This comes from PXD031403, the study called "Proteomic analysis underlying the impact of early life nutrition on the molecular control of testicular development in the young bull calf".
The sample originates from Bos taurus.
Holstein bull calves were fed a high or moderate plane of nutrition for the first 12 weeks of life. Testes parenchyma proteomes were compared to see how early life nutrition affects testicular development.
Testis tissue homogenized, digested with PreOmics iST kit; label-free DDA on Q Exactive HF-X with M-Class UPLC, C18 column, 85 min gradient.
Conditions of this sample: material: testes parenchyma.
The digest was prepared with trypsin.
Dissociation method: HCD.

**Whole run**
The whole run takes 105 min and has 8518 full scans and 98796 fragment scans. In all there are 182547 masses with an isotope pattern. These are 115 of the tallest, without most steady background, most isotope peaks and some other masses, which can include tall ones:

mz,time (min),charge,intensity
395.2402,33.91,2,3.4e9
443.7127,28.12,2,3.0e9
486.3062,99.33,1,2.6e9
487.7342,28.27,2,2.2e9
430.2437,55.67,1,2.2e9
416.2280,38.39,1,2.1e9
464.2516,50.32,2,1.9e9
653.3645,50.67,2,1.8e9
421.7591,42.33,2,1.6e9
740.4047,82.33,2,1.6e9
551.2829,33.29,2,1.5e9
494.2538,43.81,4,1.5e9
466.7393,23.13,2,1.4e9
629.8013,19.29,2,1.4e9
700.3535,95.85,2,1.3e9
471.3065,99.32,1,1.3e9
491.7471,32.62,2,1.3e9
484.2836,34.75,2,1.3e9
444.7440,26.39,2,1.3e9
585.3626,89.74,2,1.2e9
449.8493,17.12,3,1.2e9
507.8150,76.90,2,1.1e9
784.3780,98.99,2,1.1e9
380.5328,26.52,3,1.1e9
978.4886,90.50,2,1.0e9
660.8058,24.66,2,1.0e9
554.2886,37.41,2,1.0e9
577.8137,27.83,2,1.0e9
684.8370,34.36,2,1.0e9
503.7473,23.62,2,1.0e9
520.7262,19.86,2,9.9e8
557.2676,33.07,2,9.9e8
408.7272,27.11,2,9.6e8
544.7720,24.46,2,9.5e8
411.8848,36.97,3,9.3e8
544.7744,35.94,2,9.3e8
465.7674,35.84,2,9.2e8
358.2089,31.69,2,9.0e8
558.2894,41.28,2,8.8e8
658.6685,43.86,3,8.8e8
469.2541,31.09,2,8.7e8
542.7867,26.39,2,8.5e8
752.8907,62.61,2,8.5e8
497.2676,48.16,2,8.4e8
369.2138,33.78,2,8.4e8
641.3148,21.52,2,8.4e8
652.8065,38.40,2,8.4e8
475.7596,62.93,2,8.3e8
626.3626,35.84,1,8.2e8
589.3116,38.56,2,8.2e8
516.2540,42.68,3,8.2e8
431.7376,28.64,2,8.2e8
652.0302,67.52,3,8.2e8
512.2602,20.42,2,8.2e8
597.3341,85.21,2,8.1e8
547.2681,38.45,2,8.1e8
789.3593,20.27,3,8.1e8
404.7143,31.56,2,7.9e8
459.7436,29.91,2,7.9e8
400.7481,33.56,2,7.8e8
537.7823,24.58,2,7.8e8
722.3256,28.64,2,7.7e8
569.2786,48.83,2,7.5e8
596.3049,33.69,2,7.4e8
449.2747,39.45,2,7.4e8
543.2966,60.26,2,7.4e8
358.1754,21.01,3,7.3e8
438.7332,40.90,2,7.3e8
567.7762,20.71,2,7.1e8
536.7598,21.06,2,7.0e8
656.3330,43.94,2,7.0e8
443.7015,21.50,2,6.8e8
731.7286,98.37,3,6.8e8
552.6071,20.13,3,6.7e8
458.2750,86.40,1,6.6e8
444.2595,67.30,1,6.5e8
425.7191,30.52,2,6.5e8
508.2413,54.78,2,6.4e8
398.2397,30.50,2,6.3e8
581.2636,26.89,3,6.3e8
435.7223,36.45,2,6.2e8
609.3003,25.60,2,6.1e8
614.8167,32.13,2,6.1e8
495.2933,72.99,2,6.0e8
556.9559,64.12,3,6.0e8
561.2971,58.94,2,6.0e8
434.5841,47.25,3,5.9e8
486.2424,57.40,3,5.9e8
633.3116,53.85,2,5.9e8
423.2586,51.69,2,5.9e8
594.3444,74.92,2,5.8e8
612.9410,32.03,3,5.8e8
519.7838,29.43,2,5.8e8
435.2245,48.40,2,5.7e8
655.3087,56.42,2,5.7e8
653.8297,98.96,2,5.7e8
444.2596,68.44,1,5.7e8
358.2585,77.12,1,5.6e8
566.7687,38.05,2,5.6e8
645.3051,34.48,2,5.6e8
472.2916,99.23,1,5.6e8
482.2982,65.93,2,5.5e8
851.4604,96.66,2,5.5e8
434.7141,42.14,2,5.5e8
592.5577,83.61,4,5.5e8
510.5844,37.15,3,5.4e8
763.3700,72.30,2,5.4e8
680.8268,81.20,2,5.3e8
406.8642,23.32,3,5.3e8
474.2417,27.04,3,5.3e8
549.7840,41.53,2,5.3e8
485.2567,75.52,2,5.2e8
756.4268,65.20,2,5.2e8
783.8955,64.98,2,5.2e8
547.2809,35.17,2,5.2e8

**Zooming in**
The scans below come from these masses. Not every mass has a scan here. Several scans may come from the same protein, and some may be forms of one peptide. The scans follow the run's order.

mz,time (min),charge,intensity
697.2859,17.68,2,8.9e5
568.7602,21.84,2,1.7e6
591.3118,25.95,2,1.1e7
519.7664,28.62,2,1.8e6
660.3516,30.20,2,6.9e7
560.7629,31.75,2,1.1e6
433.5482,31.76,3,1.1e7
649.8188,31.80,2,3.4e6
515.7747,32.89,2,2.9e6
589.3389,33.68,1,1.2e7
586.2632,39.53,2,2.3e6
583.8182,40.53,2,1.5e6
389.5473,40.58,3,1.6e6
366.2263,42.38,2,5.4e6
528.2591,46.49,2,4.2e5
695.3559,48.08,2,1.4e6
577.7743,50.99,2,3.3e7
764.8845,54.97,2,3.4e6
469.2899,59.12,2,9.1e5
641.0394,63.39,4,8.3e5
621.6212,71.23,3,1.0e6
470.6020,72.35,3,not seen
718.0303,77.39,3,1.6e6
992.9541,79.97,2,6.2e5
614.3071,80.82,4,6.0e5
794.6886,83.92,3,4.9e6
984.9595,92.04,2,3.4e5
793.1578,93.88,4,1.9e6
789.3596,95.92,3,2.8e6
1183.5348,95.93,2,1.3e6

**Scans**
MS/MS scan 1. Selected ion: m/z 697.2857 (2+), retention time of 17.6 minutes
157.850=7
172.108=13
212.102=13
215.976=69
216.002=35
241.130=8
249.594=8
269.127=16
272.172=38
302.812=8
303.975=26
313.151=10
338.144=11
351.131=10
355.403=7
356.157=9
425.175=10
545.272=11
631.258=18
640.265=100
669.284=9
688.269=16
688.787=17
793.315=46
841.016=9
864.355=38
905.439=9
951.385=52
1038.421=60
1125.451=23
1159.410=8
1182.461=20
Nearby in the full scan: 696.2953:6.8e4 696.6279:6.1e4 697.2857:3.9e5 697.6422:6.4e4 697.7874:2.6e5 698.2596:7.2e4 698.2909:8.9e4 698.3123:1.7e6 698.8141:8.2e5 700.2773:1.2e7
Fragment ions: none made
Peptide: no confident match

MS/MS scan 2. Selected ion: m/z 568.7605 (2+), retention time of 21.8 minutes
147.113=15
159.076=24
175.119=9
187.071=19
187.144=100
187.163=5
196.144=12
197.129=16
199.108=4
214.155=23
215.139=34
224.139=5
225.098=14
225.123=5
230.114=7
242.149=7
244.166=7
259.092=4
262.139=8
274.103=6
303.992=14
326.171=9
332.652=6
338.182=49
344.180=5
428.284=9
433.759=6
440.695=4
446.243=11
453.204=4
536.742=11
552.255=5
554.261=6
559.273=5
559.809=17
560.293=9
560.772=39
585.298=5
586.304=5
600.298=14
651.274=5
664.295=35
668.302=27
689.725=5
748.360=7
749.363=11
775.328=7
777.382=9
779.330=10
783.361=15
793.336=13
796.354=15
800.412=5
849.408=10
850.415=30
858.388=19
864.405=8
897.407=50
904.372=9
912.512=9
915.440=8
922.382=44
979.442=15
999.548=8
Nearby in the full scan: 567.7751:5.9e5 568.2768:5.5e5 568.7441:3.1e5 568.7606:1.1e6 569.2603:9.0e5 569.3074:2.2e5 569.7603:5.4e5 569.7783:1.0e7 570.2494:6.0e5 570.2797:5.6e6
Fragment ions: 147.113 -> y1; 262.139 -> y2; 664.295 -> y6; 332.652 -> y6++; 793.336 -> y7; 922.382 -> y8; 215.139 -> b2; 344.180 -> b3; 600.298 -> y6-CH4SO; 775.328 -> y7-H2O; 858.388 -> y8-CH4SO; 904.372 -> y8-H2O; 197.129 -> b2-H2O; 326.171 -> b3-H2O; 187.144 -> a2
Peptide: TLEEPM[Oxidation]SADK
Certainty: near certain, 99%
Also possible: n/a
Source protein: SR-related CTD associated factor 11 (SCAF11, F1N2H2)
Likely also present: SADSSDM[Oxidation]PALK [z=2] - 159.076 -> b2; 274.103 -> b3; 428.284 -> y4; 777.382 -> y7; 979.442 -> y9

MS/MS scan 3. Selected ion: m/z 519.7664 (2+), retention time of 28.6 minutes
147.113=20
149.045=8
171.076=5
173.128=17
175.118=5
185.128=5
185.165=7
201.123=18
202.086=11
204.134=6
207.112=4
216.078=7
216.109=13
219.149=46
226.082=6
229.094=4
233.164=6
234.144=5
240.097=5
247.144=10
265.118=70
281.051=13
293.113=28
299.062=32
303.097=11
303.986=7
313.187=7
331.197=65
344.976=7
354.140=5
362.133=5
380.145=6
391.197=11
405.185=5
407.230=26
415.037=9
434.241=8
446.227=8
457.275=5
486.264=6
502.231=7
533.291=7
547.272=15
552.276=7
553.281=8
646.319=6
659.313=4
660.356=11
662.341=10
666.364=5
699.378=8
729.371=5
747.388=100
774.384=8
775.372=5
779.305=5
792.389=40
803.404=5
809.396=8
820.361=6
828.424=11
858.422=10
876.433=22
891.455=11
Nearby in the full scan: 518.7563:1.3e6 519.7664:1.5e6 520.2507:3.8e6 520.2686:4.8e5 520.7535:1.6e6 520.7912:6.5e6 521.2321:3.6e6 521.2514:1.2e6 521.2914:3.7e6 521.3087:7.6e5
Fragment ions: 147.113 -> y1; 407.230 -> y3; 792.389 -> y6; 891.455 -> y7; 247.144 -> b2; 646.319 -> y5-NH3; 774.384 -> y6-H2O; 219.149 -> a2
Peptide: FVEQQPYK
Certainty: very likely, 95%
Also possible: n/a
Source protein: SR-related CTD associated factor 11 (SCAF11, F1N2H2)
Likely also present: YESLTDPSK [z=2] - 234.144 -> y2; 293.113 -> b2; 331.197 -> y3; 380.145 -> b3; 446.227 -> y4; 547.272 -> y5; 660.356 -> y6; 747.388 -> y7; 876.433 -> y8

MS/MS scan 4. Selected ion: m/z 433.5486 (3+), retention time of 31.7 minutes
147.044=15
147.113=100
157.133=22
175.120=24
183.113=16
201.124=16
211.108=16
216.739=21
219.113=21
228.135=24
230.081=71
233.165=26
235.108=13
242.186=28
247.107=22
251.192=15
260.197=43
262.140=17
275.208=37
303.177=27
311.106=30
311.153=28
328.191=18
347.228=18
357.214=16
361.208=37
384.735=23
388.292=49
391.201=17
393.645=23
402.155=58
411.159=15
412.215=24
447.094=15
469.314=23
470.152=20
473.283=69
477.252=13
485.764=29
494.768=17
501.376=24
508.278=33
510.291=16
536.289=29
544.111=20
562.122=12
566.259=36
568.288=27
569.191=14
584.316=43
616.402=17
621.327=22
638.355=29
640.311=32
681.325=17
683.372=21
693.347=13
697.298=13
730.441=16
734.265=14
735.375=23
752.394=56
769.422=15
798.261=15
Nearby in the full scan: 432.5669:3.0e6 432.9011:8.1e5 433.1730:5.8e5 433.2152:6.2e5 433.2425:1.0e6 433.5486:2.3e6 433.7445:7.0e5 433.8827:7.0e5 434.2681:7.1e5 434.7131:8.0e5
Fragment ions: 147.113 -> y1; 275.208 -> y2; 388.292 -> y3; 501.376 -> y4; 251.192 -> y4++; 616.402 -> y5; 730.441 -> y6; 494.768 -> y8++; 568.288 -> y9++; 311.106 -> b2; 569.191 -> b4; 798.261 -> b6; 357.214 -> y6-NH3++; 485.764 -> y8-H2O++; 536.289 -> y9-CH4SO++; 247.107 -> b2-CH4SO; 734.265 -> b6-CH4SO; 412.215 -> parent-CH4SO+++
Peptide: YM[Oxidation]EENDLLKK
Certainty: near certain, 99%
Also possible: n/a
Source protein: B-cell receptor-associated protein (BCAP31, Q5E9F1)

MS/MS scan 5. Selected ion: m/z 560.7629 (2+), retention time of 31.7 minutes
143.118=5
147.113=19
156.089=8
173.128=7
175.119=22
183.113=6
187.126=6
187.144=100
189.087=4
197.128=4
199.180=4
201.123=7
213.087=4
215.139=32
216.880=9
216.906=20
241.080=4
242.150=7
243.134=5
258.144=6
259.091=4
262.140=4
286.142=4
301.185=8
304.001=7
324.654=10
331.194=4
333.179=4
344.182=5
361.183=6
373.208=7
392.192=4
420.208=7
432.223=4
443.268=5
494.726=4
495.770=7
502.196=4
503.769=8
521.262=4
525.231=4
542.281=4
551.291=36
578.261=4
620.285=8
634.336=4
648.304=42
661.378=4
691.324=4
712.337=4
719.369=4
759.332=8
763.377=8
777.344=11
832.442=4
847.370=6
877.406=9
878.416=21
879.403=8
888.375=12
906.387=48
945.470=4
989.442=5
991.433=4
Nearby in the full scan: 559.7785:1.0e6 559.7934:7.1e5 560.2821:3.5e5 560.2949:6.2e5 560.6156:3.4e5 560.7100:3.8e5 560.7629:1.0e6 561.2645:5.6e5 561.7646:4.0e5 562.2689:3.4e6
Against scan 2, the neutral mass is about 16.00 Da lighter. Shared peaks include that scan's b2, b3, y1 and y2. Shifted by that mass, divided by the ion's charge: that scan's y6 to 648.304, y6++ to 324.654, y7 to 777.344, y8 to 906.387.
Fragment ions: 147.113 -> y1; 262.140 -> y2; 333.179 -> y3; 420.208 -> y4; 648.304 -> y6; 324.654 -> y6++; 777.344 -> y7; 906.387 -> y8; 215.139 -> b2; 344.182 -> b3; 759.332 -> y7-H2O; 888.375 -> y8-H2O; 197.128 -> b2-H2O; 187.144 -> a2; 241.080 -> int EE-H2O; 243.134 -> int LE; 259.091 -> int EE; 502.196 -> int PMSAD
Peptide: TLEEPMSADK
Certainty: near certain, 99%
Also possible: n/a
Source protein: SR-related CTD associated factor 11 (SCAF11, F1N2H2)

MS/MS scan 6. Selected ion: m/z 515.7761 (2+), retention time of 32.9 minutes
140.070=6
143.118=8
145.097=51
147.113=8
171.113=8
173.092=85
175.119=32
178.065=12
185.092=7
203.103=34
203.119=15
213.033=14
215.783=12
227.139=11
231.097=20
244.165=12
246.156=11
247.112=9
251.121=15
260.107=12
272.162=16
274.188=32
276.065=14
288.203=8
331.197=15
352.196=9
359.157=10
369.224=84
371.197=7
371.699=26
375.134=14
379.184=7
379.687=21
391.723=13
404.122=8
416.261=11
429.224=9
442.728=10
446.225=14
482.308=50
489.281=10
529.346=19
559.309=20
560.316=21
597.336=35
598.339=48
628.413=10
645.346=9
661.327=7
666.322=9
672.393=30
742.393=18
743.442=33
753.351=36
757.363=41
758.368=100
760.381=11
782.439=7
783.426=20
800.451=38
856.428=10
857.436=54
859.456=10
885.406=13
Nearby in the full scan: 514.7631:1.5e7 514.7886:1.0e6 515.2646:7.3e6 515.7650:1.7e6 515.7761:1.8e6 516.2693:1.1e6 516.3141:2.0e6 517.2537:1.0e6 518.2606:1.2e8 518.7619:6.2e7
Fragment ions: 147.113 -> y1; 244.165 -> y2; 331.197 -> y3; 446.225 -> y4; 559.309 -> y5; 672.393 -> y6; 800.451 -> y7; 231.097 -> b2; 359.157 -> b3; 227.139 -> y2-NH3; 782.439 -> y7-H2O; 783.426 -> y7-NH3; 391.723 -> y7-H2O++; 203.103 -> a2
Peptide: TEQLIDSPK
Certainty: near certain, 99%
Also possible: n/a
Source protein: SR-related CTD associated factor 11 (SCAF11, F1N2H2)
Likely also present: TAVC[Carbamidomethyl]DIPPR [z=2] - 173.092 -> b2; 175.119 -> y1; 272.162 -> b3; 369.224 -> y3; 482.308 -> y4; 597.336 -> y5; 757.363 -> y6

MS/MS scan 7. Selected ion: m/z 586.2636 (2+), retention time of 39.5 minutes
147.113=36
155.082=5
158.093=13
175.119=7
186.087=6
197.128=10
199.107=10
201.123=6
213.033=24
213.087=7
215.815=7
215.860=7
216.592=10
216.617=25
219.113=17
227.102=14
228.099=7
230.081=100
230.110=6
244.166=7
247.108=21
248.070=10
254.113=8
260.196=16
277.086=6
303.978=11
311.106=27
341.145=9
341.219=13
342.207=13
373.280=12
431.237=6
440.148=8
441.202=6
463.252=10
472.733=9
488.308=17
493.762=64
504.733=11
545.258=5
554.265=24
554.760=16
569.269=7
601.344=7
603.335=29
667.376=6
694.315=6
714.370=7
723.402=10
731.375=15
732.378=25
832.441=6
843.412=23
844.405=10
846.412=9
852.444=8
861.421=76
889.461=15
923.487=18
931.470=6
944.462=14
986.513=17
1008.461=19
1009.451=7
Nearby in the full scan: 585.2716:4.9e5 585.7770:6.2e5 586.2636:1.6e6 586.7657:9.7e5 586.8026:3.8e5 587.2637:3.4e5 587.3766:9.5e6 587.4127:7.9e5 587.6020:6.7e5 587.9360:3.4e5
Relative to scan 4, this peptide measures about 127.11 Da lighter. The peaks in common include scan 4's b2 and y1. Shifted by that mass, divided by the ion's charge: that scan's y6 to 603.335 (y5 here), y9++ to 504.733 (y8++ here).
Fragment ions: 147.113 -> y1; 260.196 -> y2; 373.280 -> y3; 488.308 -> y4; 603.335 -> y5; 732.378 -> y6; 861.421 -> y7; 1008.461 -> y8; 504.733 -> y8++; 311.106 -> b2; 440.148 -> b3; 714.370 -> y6-H2O; 843.412 -> y7-H2O; 944.462 -> y8-CH4SO; 472.733 -> y8-CH4SO++; 247.108 -> b2-CH4SO; 554.265 -> parent-CH4SO++
Peptide: YM[Oxidation]EEN[Deamidated]DLLK
Certainty: near certain, 99%
Also possible: n/a
Source protein: B-cell receptor-associated protein (BCAP31, Q5E9F1)

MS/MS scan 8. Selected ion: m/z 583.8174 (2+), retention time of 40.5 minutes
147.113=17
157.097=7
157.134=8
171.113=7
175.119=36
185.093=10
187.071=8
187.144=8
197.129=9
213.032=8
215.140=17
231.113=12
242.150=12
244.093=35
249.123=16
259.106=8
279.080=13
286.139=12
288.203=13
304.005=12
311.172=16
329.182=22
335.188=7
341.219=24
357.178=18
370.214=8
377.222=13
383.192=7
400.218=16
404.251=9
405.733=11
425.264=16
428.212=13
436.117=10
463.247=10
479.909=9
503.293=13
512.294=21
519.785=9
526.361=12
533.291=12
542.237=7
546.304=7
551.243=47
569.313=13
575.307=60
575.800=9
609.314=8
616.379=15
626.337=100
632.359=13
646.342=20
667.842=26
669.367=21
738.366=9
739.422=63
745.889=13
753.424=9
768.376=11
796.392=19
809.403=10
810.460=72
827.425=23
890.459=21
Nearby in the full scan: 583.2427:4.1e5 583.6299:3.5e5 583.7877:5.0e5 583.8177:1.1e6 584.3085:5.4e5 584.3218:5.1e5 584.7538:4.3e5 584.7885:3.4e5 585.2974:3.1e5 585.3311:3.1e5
Fragment ions: 175.119 -> y1; 288.203 -> y2; 425.264 -> y3; 512.294 -> y4; 569.313 -> y5; 626.337 -> y6; 739.422 -> y7; 370.214 -> y7++; 810.460 -> y8; 405.733 -> y8++; 187.071 -> b2; 244.093 -> b3; 357.178 -> b4; 428.212 -> b5; 609.314 -> y6-NH3; 329.182 -> a4; 400.218 -> a5; 575.307 -> parent-NH3++; 171.113 -> int GL; 242.150 -> int GLA; 286.139 -> int DGL
Peptide: ADGLALGGSHLR
Certainty: near certain, 99%
Also possible: n/a
Source protein: Ribonucleoprotein PTB-binding 1 (RAVER1, A0A3Q1MGH1)
Likely also present: EFSGNVESGLK [z=2] - 147.113 -> y1; 404.251 -> y4; 533.291 -> y5; 632.359 -> y6; 890.459 -> y9

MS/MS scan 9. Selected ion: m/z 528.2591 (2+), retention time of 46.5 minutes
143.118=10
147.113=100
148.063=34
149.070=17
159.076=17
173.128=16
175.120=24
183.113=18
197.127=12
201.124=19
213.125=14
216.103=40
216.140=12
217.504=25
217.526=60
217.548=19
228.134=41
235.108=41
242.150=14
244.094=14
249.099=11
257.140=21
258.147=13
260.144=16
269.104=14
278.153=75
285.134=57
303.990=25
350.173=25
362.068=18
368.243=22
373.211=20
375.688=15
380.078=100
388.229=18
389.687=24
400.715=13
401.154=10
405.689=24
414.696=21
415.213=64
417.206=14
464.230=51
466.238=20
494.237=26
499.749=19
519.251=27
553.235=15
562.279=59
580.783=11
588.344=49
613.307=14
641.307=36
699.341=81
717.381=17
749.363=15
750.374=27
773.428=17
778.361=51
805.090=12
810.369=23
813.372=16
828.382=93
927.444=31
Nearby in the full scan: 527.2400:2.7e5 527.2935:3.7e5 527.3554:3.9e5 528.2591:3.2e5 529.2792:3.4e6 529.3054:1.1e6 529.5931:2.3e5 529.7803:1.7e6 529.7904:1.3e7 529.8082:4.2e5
Fragment ions: 147.113 -> y1; 278.153 -> y2; 415.213 -> y3; 562.279 -> y4; 699.341 -> y5; 350.173 -> y5++; 828.382 -> y6; 414.696 -> y6++; 927.444 -> y7; 464.230 -> y7++; 499.749 -> y8++; 228.134 -> b3; 494.237 -> b5; 641.307 -> b6; 778.361 -> b7; 389.687 -> b7++; 260.144 -> y2-H2O; 810.369 -> y6-H2O; 405.689 -> y6-H2O++; 466.238 -> a5; 613.307 -> a6; 750.374 -> a7; 519.251 -> parent-H2O++; 257.140 -> int HF-CO; 285.134 -> int HF; 553.235 -> int HFHM
Peptide: GAVEHFHMK
Certainty: near certain, 99%
Also possible: n/a
Source protein: B-cell receptor-associated protein (BCAP31, Q5E9F1)

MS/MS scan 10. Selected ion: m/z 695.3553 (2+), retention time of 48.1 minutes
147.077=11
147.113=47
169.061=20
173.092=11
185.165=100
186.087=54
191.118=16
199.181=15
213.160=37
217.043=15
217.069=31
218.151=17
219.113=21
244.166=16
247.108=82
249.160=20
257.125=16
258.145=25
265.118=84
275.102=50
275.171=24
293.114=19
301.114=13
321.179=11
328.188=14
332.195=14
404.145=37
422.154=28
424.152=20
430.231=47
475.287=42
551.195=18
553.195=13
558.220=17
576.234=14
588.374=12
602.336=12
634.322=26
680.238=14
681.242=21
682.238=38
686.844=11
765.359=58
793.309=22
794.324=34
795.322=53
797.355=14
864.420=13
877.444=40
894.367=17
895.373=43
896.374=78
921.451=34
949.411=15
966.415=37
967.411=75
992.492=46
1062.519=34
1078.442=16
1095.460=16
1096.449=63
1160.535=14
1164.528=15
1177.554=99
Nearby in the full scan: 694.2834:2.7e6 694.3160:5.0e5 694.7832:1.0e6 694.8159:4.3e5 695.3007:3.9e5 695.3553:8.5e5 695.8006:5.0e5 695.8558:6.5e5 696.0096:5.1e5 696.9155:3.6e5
Fragment ions: 147.113 -> y1; 275.171 -> y2; 475.287 -> y4; 588.374 -> y5; 877.444 -> y7; 1062.519 -> y9; 1177.554 -> y10; 213.160 -> b2; 328.188 -> b3; 258.145 -> y2-NH3; 1160.535 -> y10-NH3; 185.165 -> a2; 686.844 -> parent-NH3++; 301.114 -> int DGQ
Peptide: LVDGQC[Carbamidomethyl]Q[Deamidated]ISLQK
Certainty: near certain, 98%
Also possible: n/a
Source protein: Complement C4 (C4, P01030)

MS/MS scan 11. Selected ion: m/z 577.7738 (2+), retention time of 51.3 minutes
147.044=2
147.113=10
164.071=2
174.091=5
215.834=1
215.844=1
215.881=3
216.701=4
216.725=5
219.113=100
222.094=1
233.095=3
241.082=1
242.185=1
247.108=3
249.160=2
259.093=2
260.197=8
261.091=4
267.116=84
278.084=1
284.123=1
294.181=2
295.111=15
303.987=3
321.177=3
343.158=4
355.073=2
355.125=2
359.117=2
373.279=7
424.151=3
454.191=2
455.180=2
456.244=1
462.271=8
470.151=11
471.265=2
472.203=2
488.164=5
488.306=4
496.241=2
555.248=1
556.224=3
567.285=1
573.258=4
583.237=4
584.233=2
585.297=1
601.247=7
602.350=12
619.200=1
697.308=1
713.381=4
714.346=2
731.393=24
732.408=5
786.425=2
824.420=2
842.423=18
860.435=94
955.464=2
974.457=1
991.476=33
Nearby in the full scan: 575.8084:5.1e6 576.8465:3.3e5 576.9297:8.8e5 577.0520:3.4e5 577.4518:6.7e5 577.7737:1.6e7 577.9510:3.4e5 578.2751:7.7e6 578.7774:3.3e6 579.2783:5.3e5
Against scan 7, the neutral mass is about 16.98 Da lighter. Shared peaks include that scan's y1, y2, y3 and y4. Shifted by that mass, divided by the ion's charge: that scan's y8 to 991.476, y8++ to 496.241.
Fragment ions: 147.113 -> y1; 260.197 -> y2; 373.279 -> y3; 488.306 -> y4; 602.350 -> y5; 731.393 -> y6; 860.435 -> y7; 991.476 -> y8; 496.241 -> y8++; 295.111 -> b2; 424.151 -> b3; 242.185 -> y2-H2O; 713.381 -> y6-H2O; 842.423 -> y7-H2O; 974.457 -> y8-NH3; 267.116 -> a2; 233.095 -> int ME-CO; 241.082 -> int EE-H2O; 259.093 -> int EE; 261.091 -> int ME; 343.158 -> int NDL; 359.117 -> int END; 456.244 -> int NDLL; 472.203 -> int ENDL; 488.164 -> int EEND
Peptide: YMEENDLLK
Certainty: near certain, 99%
Also possible: n/a
Source protein: B-cell receptor-associated protein (BCAP31, Q5E9F1)

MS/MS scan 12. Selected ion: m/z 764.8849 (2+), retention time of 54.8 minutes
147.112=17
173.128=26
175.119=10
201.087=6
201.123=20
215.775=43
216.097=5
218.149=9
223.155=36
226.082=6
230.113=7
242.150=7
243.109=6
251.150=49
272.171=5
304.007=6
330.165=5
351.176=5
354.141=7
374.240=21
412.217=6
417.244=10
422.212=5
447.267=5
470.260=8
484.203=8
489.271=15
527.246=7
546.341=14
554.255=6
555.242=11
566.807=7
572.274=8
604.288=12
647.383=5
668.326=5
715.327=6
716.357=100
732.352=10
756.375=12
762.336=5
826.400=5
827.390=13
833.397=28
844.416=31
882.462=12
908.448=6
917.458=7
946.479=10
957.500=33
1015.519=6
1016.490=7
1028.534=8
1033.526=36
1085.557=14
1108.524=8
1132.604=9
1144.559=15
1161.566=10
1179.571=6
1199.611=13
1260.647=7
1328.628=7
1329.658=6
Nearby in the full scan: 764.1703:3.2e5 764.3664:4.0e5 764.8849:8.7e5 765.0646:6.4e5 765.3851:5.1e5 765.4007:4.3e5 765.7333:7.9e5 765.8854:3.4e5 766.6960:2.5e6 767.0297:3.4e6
Fragment ions: 175.119 -> y1; 417.244 -> y3; 716.357 -> y6; 844.416 -> y7; 957.500 -> y8; 1028.534 -> y9; 1085.557 -> y10; 1199.611 -> y11; 201.123 -> b2; 330.165 -> b3; 826.400 -> y7-H2O; 827.390 -> y7-NH3; 484.203 -> b5-NH3; 554.255 -> b6-H2O; 555.242 -> b6-NH3; 668.326 -> b7-NH3; 173.128 -> a2; 756.375 -> parent-NH3++; 242.150 -> int LQ; 243.109 -> int NGA
Peptide: SLENGALQPSDLER
Certainty: near certain, 99%
Also possible: n/a
Source protein: Serine/threonine-protein kinase 24 (STK24, A0AAA9SDZ0)

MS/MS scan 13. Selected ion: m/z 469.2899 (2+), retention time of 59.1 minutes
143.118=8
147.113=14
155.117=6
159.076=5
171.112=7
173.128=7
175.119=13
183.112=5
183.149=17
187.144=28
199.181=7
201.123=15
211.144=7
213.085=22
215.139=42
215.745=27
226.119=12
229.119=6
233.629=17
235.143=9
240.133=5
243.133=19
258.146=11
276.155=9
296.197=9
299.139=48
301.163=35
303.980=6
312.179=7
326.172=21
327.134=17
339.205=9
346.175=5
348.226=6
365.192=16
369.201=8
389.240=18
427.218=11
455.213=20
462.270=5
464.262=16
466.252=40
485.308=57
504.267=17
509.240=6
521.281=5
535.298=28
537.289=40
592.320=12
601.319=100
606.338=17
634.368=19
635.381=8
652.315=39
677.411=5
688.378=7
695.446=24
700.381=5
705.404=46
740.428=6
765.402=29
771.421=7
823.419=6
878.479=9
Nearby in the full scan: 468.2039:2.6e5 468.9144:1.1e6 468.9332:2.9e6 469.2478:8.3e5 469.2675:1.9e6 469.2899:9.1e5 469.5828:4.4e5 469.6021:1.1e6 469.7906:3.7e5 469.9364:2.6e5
Fragment ions: 147.113 -> y1; 485.308 -> y4; 695.446 -> y6; 348.226 -> y6++; 243.133 -> b2; 215.139 -> a2
Peptide: LEPIPQLK
Certainty: likely, 80%
Also possible: n/a
Source protein: Store-operated calcium entry-associated regulatory factor (SARAF, Q08E24), if the peptide is right
Likely also present: YYVTIIDAPGHR [z=3] - 175.119 -> y1; 312.179 -> y2; 327.134 -> b2; 369.201 -> y3; 466.252 -> y4; 537.289 -> y5; 652.315 -> y6; 765.402 -> y7; 878.479 -> y8

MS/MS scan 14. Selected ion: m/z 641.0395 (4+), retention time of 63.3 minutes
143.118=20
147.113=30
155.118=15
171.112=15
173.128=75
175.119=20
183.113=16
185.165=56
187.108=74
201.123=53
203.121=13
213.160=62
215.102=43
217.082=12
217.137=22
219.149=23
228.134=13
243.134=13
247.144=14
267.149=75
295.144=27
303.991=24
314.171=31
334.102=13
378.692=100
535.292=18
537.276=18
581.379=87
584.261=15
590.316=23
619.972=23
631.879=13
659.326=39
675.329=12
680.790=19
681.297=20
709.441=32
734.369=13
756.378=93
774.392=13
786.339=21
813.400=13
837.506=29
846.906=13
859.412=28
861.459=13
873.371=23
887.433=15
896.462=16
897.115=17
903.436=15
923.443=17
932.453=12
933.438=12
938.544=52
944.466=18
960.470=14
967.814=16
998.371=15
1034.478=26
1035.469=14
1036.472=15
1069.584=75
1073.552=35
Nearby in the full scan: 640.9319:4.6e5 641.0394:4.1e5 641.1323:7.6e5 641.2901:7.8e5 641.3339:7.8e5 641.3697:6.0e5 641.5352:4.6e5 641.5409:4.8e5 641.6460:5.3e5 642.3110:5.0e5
Fragment ions: 175.119 -> y1; 659.326 -> y5; 756.378 -> y6; 378.692 -> y6++; 295.144 -> b2; 267.149 -> a2
Peptide: FFLSDGHESPPPYSEDPPYSHR
Certainty: toss-up, 60%
Also possible: n/a
Source protein: Store-operated calcium entry-associated regulatory factor (SARAF, Q08E24), if the peptide is right

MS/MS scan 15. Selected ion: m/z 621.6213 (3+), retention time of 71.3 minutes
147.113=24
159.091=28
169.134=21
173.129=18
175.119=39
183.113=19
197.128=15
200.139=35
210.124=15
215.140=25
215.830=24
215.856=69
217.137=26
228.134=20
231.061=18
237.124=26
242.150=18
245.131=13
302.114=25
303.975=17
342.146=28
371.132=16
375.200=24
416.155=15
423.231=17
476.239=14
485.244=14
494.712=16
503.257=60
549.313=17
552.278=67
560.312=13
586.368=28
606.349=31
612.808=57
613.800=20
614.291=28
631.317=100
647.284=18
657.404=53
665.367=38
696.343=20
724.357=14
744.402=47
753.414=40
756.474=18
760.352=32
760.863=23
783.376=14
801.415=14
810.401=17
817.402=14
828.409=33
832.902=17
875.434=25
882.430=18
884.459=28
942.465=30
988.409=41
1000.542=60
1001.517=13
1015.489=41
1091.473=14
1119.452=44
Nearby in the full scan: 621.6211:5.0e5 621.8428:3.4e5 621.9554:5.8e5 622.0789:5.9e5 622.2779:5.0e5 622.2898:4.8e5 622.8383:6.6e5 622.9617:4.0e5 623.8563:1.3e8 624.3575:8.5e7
Fragment ions: 175.119 -> y1; 375.200 -> y3; 503.257 -> y4; 631.317 -> y5; 744.402 -> y6; 875.434 -> y7; 760.352 -> y12++; 231.061 -> b2; 988.409 -> b8; 494.712 -> b8++; 1119.452 -> b9; 485.244 -> y4-H2O; 614.291 -> y5-NH3
Peptide: DDIQRAEC[Carbamidomethyl]MLQQAER
Certainty: near certain, 99%
Also possible: n/a
Source protein: Lymphocyte cytosolic protein 1 (LCP1, A0A3Q1LSN0)
Likely also present: QVMMFSATLSK [z=2] - 147.113 -> y1; 228.134 -> b2; 606.349 -> y6; 753.414 -> y7; 884.459 -> y8; 1015.489 -> y9

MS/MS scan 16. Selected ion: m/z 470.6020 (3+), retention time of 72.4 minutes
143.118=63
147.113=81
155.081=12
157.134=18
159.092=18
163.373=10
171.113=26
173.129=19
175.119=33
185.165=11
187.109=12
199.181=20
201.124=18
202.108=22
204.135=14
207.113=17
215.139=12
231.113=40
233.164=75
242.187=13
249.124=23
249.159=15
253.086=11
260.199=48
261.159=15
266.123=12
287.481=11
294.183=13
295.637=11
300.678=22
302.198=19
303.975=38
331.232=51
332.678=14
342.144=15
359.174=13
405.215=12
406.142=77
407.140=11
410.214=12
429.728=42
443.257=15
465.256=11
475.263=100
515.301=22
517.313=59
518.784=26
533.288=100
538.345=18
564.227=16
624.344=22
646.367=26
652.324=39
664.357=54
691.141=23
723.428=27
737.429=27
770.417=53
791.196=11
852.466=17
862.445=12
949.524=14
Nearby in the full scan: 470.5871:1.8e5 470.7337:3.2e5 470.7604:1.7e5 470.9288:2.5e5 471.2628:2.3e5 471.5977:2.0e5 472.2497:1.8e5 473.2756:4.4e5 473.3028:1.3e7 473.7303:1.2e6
Fragment ions: 175.119 -> y1; 538.345 -> y4; 723.428 -> y6; 852.466 -> y7; 949.524 -> y8; 475.263 -> y8++; 518.784 -> y9++; 261.159 -> b2; 443.257 -> b4-H2O; 233.164 -> a2
Peptide: FLLSPEGQHLLR
Certainty: near certain, 99%
Also possible: n/a
Source protein: Poly [ADP-ribose] polymerase (PARP10, F1MRP9)

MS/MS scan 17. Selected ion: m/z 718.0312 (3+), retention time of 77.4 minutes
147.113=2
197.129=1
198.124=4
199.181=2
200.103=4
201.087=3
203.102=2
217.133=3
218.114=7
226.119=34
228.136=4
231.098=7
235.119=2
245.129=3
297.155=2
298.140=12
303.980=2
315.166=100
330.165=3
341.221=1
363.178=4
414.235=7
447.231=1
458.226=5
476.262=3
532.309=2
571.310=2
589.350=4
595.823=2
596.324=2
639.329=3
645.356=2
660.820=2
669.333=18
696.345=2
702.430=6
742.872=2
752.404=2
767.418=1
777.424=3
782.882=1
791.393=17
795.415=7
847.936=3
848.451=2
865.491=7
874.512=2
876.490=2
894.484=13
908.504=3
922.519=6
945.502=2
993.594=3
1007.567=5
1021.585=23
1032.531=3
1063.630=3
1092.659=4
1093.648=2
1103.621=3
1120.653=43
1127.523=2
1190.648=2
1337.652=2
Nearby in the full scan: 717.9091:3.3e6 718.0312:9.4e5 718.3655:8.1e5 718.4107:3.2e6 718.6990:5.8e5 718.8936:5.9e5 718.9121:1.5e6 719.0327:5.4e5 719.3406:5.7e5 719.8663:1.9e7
Fragment ions: 447.231 -> y4; 1127.523 -> y10; 1337.652 -> y12; 669.333 -> y12++; 742.872 -> y13++; 791.393 -> y14++; 847.936 -> y15++; 231.098 -> b2; 330.165 -> b3; 458.226 -> b4; 571.310 -> b5; 660.820 -> y12-NH3++; 782.882 -> y14-NH3++; 1007.567 -> b9-H2O; 203.102 -> a2; 341.221 -> int VQI
Peptide: TEVQIPFPLSENNHVQSGR
Certainty: very likely, 90%
Also possible: n/a
Source protein: Squalene monooxygenase (SQLE, A5D9A8)
Likely also present: LLPHQLYGVVPQA [z=2] - 218.114 -> y2; 315.166 -> y3; 414.235 -> y4; 589.350 -> b5; 702.430 -> b6; 865.491 -> b7; 922.519 -> b8; 1021.585 -> b9; 1120.653 -> b10

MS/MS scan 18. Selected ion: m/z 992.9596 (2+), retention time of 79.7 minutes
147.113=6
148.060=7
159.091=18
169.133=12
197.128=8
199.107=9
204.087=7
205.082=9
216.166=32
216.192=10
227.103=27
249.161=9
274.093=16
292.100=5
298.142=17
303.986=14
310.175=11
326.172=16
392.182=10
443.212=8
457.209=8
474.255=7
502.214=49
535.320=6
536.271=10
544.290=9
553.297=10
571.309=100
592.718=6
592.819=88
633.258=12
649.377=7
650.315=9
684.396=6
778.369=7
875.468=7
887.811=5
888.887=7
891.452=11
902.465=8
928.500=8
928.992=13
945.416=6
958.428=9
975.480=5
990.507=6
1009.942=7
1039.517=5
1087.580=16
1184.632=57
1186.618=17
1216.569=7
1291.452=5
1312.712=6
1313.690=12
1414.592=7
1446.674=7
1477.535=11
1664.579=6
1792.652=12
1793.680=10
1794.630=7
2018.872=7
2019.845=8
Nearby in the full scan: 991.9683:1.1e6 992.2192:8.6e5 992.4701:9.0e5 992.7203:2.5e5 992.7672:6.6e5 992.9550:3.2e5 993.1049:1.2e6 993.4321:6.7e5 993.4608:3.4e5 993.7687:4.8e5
Fragment ions: 147.113 -> y1; 474.255 -> y4; 571.309 -> y5; 684.396 -> y6; 902.465 -> y8; 1446.674 -> y12; 392.182 -> b3; 1414.592 -> b11; 553.297 -> y5-H2O; 536.271 -> y9-NH3++; 249.161 -> a2; 159.091 -> immonium W
Peptide: YLDM[Oxidation]TEQWSMLPPETK
Certainty: very likely, 90%
Also possible: n/a
Source protein: a variant or close relative of Complement C4 (C4, P01030)

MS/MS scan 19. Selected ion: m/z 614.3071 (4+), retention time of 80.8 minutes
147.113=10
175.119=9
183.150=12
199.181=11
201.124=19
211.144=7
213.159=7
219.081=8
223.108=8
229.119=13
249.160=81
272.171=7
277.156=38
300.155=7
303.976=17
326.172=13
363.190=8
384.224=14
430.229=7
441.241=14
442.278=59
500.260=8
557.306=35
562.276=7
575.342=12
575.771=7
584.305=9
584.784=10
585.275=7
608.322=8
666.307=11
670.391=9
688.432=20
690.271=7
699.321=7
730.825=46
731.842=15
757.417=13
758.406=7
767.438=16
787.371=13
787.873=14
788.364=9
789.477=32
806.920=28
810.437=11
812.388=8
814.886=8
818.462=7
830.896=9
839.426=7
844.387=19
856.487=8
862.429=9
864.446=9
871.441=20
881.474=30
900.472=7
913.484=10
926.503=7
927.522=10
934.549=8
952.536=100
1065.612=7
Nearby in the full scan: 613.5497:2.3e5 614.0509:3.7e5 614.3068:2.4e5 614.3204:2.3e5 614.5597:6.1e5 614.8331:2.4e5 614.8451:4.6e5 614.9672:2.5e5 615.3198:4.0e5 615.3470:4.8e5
Fragment ions: 175.119 -> y1; 442.278 -> y4; 557.306 -> y5; 670.391 -> y6; 767.438 -> y7; 384.224 -> y7++; 881.474 -> y8; 441.241 -> y8++; 584.784 -> b10++; 666.307 -> b11++; 730.825 -> b12++; 787.371 -> b13++; 844.387 -> b14++; 864.446 -> y8-NH3; 575.771 -> b10-H2O++; 326.172 -> int PLD; 787.873 -> b13++ M+1
Peptide: EGALHREEM[Oxidation]VYELNPLDPLGR
Certainty: very likely, 90%
Also possible: n/a
Source protein: Complement C4 (C4, P01030)
Likely also present: YLYTLVITDK [z=2] - 147.113 -> y1; 277.156 -> b2; 363.190 -> y3; 575.342 -> y5; 789.477 -> y7; 952.536 -> y8

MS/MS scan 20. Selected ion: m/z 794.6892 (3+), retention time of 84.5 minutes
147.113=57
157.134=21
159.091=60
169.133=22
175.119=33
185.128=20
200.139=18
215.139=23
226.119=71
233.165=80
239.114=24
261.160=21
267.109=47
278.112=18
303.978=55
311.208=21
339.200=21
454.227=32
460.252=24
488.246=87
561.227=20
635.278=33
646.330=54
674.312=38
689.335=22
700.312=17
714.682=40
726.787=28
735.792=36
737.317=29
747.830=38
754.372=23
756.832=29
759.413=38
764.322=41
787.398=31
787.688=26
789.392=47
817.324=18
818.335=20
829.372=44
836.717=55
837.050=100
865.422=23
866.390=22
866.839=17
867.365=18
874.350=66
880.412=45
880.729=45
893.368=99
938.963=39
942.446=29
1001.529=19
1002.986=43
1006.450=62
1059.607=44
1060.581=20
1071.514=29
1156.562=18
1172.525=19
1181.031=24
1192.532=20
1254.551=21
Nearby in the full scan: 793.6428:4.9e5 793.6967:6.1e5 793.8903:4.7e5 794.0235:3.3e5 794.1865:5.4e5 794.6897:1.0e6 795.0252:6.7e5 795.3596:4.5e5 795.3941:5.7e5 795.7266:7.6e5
Fragment ions: 175.119 -> y1; 488.246 -> y4; 635.278 -> y5; 764.322 -> y6; 893.368 -> y7; 1006.450 -> y8; 1192.532 -> y9; 561.227 -> b5; 674.312 -> b6; 787.398 -> b7; 829.372 -> y7-CH4SO; 942.446 -> y8-CH4SO; 1172.525 -> b11-H2O; 159.091 -> immonium W
Peptide: GDPQYLLDSNSWIEEM[Oxidation]PSER
Certainty: near certain, 99%
Also possible: n/a
Source protein: Complement C4 (C4, P01030)

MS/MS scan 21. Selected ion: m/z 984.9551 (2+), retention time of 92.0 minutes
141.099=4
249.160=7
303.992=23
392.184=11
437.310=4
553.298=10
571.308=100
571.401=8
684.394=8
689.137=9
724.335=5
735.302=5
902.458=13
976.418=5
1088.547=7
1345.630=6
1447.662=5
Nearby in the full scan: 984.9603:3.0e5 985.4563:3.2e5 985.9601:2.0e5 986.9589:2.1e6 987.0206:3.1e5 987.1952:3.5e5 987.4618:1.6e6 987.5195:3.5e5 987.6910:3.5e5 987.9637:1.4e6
Compared with scan 18, this peptide measures about 16.01 Da lighter. Shared peaks include that scan's b3, y5, y6 and y8.
Fragment ions: 571.308 -> y5; 684.394 -> y6; 902.458 -> y8; 1088.547 -> y9; 1345.630 -> y11; 392.184 -> b3; 553.298 -> y5-H2O; 735.302 -> b6-H2O; 249.160 -> a2
Peptide: YLDMTEQWSMLPPETK
Certainty: very likely, 90%
Also possible: n/a
Source protein: a variant or close relative of Complement C4 (C4, P01030)

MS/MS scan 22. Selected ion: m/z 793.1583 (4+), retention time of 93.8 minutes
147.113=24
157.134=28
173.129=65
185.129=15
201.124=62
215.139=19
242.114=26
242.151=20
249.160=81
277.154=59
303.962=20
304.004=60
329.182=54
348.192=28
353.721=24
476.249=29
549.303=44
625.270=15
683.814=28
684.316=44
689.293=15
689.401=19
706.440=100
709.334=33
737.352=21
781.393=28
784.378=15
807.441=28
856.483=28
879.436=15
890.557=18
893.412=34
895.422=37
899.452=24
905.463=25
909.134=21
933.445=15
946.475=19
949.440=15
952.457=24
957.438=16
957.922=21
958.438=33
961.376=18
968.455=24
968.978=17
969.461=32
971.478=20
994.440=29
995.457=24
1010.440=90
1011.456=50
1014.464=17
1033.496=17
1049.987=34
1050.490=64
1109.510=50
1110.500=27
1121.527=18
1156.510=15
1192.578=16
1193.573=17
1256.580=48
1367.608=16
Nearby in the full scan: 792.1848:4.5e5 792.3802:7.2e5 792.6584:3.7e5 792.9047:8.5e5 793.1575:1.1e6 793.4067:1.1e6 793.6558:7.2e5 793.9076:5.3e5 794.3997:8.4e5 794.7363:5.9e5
Fragment ions: none made
Peptide: unassigned
Several fragments fit a peptide of similar m/z: SIQFVDWC[Carbamidomethyl]PTGFK [z=2] - 147.113 -> y1; 201.124 -> b2; 329.182 -> b3; 476.249 -> b4; 549.303 -> y5; 709.334 -> y6; 1010.440 -> y8; 1109.510 -> y9; 1256.580 -> y10

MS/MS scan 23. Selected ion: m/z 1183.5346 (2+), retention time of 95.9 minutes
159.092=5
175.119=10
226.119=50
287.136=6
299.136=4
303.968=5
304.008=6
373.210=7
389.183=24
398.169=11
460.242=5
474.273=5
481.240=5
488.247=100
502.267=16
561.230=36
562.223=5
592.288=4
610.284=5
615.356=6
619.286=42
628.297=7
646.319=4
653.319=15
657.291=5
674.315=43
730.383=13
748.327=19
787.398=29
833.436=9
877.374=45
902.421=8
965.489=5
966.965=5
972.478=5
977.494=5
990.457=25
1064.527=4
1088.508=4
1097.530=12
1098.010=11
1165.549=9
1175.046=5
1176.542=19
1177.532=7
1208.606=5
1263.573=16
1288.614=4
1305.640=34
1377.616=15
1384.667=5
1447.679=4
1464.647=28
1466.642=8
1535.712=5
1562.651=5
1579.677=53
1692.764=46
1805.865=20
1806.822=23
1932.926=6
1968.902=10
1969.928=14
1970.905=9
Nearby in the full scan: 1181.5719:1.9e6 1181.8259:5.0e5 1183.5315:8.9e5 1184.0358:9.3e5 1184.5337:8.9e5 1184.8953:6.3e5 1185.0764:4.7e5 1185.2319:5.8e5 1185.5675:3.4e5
Against scan 20, the neutral mass is about 15.99 Da lighter. Shared peaks include scan 20's b5, b6, b7, y1 and y4. Moved by the same mass: scan 20's y5 to 619.286, y6 to 748.327, y7 to 877.374, y8 to 990.457, y9 to 1176.542.
Fragment ions: 175.119 -> y1; 488.247 -> y4; 619.286 -> y5; 748.327 -> y6; 877.374 -> y7; 990.457 -> y8; 1176.542 -> y9; 1263.573 -> y10; 1377.616 -> y11; 1464.647 -> y12; 1579.677 -> y13; 1692.764 -> y14; 1805.865 -> y15; 1968.902 -> y16; 398.169 -> b4; 561.230 -> b5; 674.315 -> b6; 787.398 -> b7; 902.421 -> b8; 287.136 -> y2-NH3; 1562.651 -> y13-NH3; 1088.508 -> y18-H2O++; 657.291 -> b6-NH3; 646.319 -> a6; 226.119 -> int PQ; 389.183 -> int PQY; 502.267 -> int PQYL; 615.356 -> int PQYLL; 730.383 -> int PQYLLD; 159.092 -> immonium W
Peptide: GDPQYLLDSNSWIEEMPSER
Certainty: near certain, 99%
Also possible: n/a
Source protein: Complement C4 (C4, P01030)

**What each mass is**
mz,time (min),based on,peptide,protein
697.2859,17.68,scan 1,no label,-
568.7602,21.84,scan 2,TLEEPM[Oxidation]SADK,SCAF11
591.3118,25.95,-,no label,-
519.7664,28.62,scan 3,FVEQQPYK,SCAF11
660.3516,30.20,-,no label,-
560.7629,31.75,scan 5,TLEEPMSADK,SCAF11
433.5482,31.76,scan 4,YM[Oxidation]EENDLLKK,BCAP31
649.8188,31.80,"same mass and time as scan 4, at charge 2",YM[Oxidation]EENDLLKK,BCAP31
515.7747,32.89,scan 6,TEQLIDSPK,SCAF11
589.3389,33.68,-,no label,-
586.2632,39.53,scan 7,YM[Oxidation]EEN[Deamidated]DLLK,BCAP31
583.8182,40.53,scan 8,ADGLALGGSHLR,RAVER1
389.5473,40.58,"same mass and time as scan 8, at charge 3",ADGLALGGSHLR,RAVER1
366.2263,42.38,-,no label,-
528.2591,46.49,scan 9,GAVEHFHMK,BCAP31
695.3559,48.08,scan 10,LVDGQC[Carbamidomethyl]Q[Deamidated]ISLQK,C4
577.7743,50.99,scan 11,YMEENDLLK,BCAP31
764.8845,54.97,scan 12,SLENGALQPSDLER,STK24
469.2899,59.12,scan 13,LEPIPQLK (uncertain),"SARAF, if the peptide is right"
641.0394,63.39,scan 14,FFLSDGHESPPPYSEDPPYSHR (uncertain),"SARAF, if the peptide is right"
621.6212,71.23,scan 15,DDIQRAEC[Carbamidomethyl]MLQQAER,LCP1
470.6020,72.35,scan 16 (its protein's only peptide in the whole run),FLLSPEGQHLLR,PARP10 (rests on one peptide)
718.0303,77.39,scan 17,TEVQIPFPLSENNHVQSGR,SQLE
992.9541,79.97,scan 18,YLDM[Oxidation]TEQWSMLPPETK,a variant or close relative of C4
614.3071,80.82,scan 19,EGALHREEM[Oxidation]VYELNPLDPLGR,C4
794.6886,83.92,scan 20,GDPQYLLDSNSWIEEM[Oxidation]PSER,C4
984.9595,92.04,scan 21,YLDMTEQWSMLPPETK,a variant or close relative of C4
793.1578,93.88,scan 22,no label,-
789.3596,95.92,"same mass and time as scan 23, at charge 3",GDPQYLLDSNSWIEEMPSER,C4
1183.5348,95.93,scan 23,GDPQYLLDSNSWIEEMPSER,C4

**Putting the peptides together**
- Scans 2, 3, 5 and 6: 3 peptides of SR-related CTD associated factor 11 (SCAF11, F1N2H2). These scans cover residues 598-606, 1108-1115 and 1441-1450 of its 1453 residues.
- Scans 4, 7, 9 and 11: 3 peptides of B-cell receptor-associated protein (BCAP31, Q5E9F1). These scans cover residues 87-95 and 150-159 of its 245 residues.
- Scans 10, 18, 19, 20, 21 and 23: 4 peptides of Complement C4 (C4, P01030) or of its close relatives.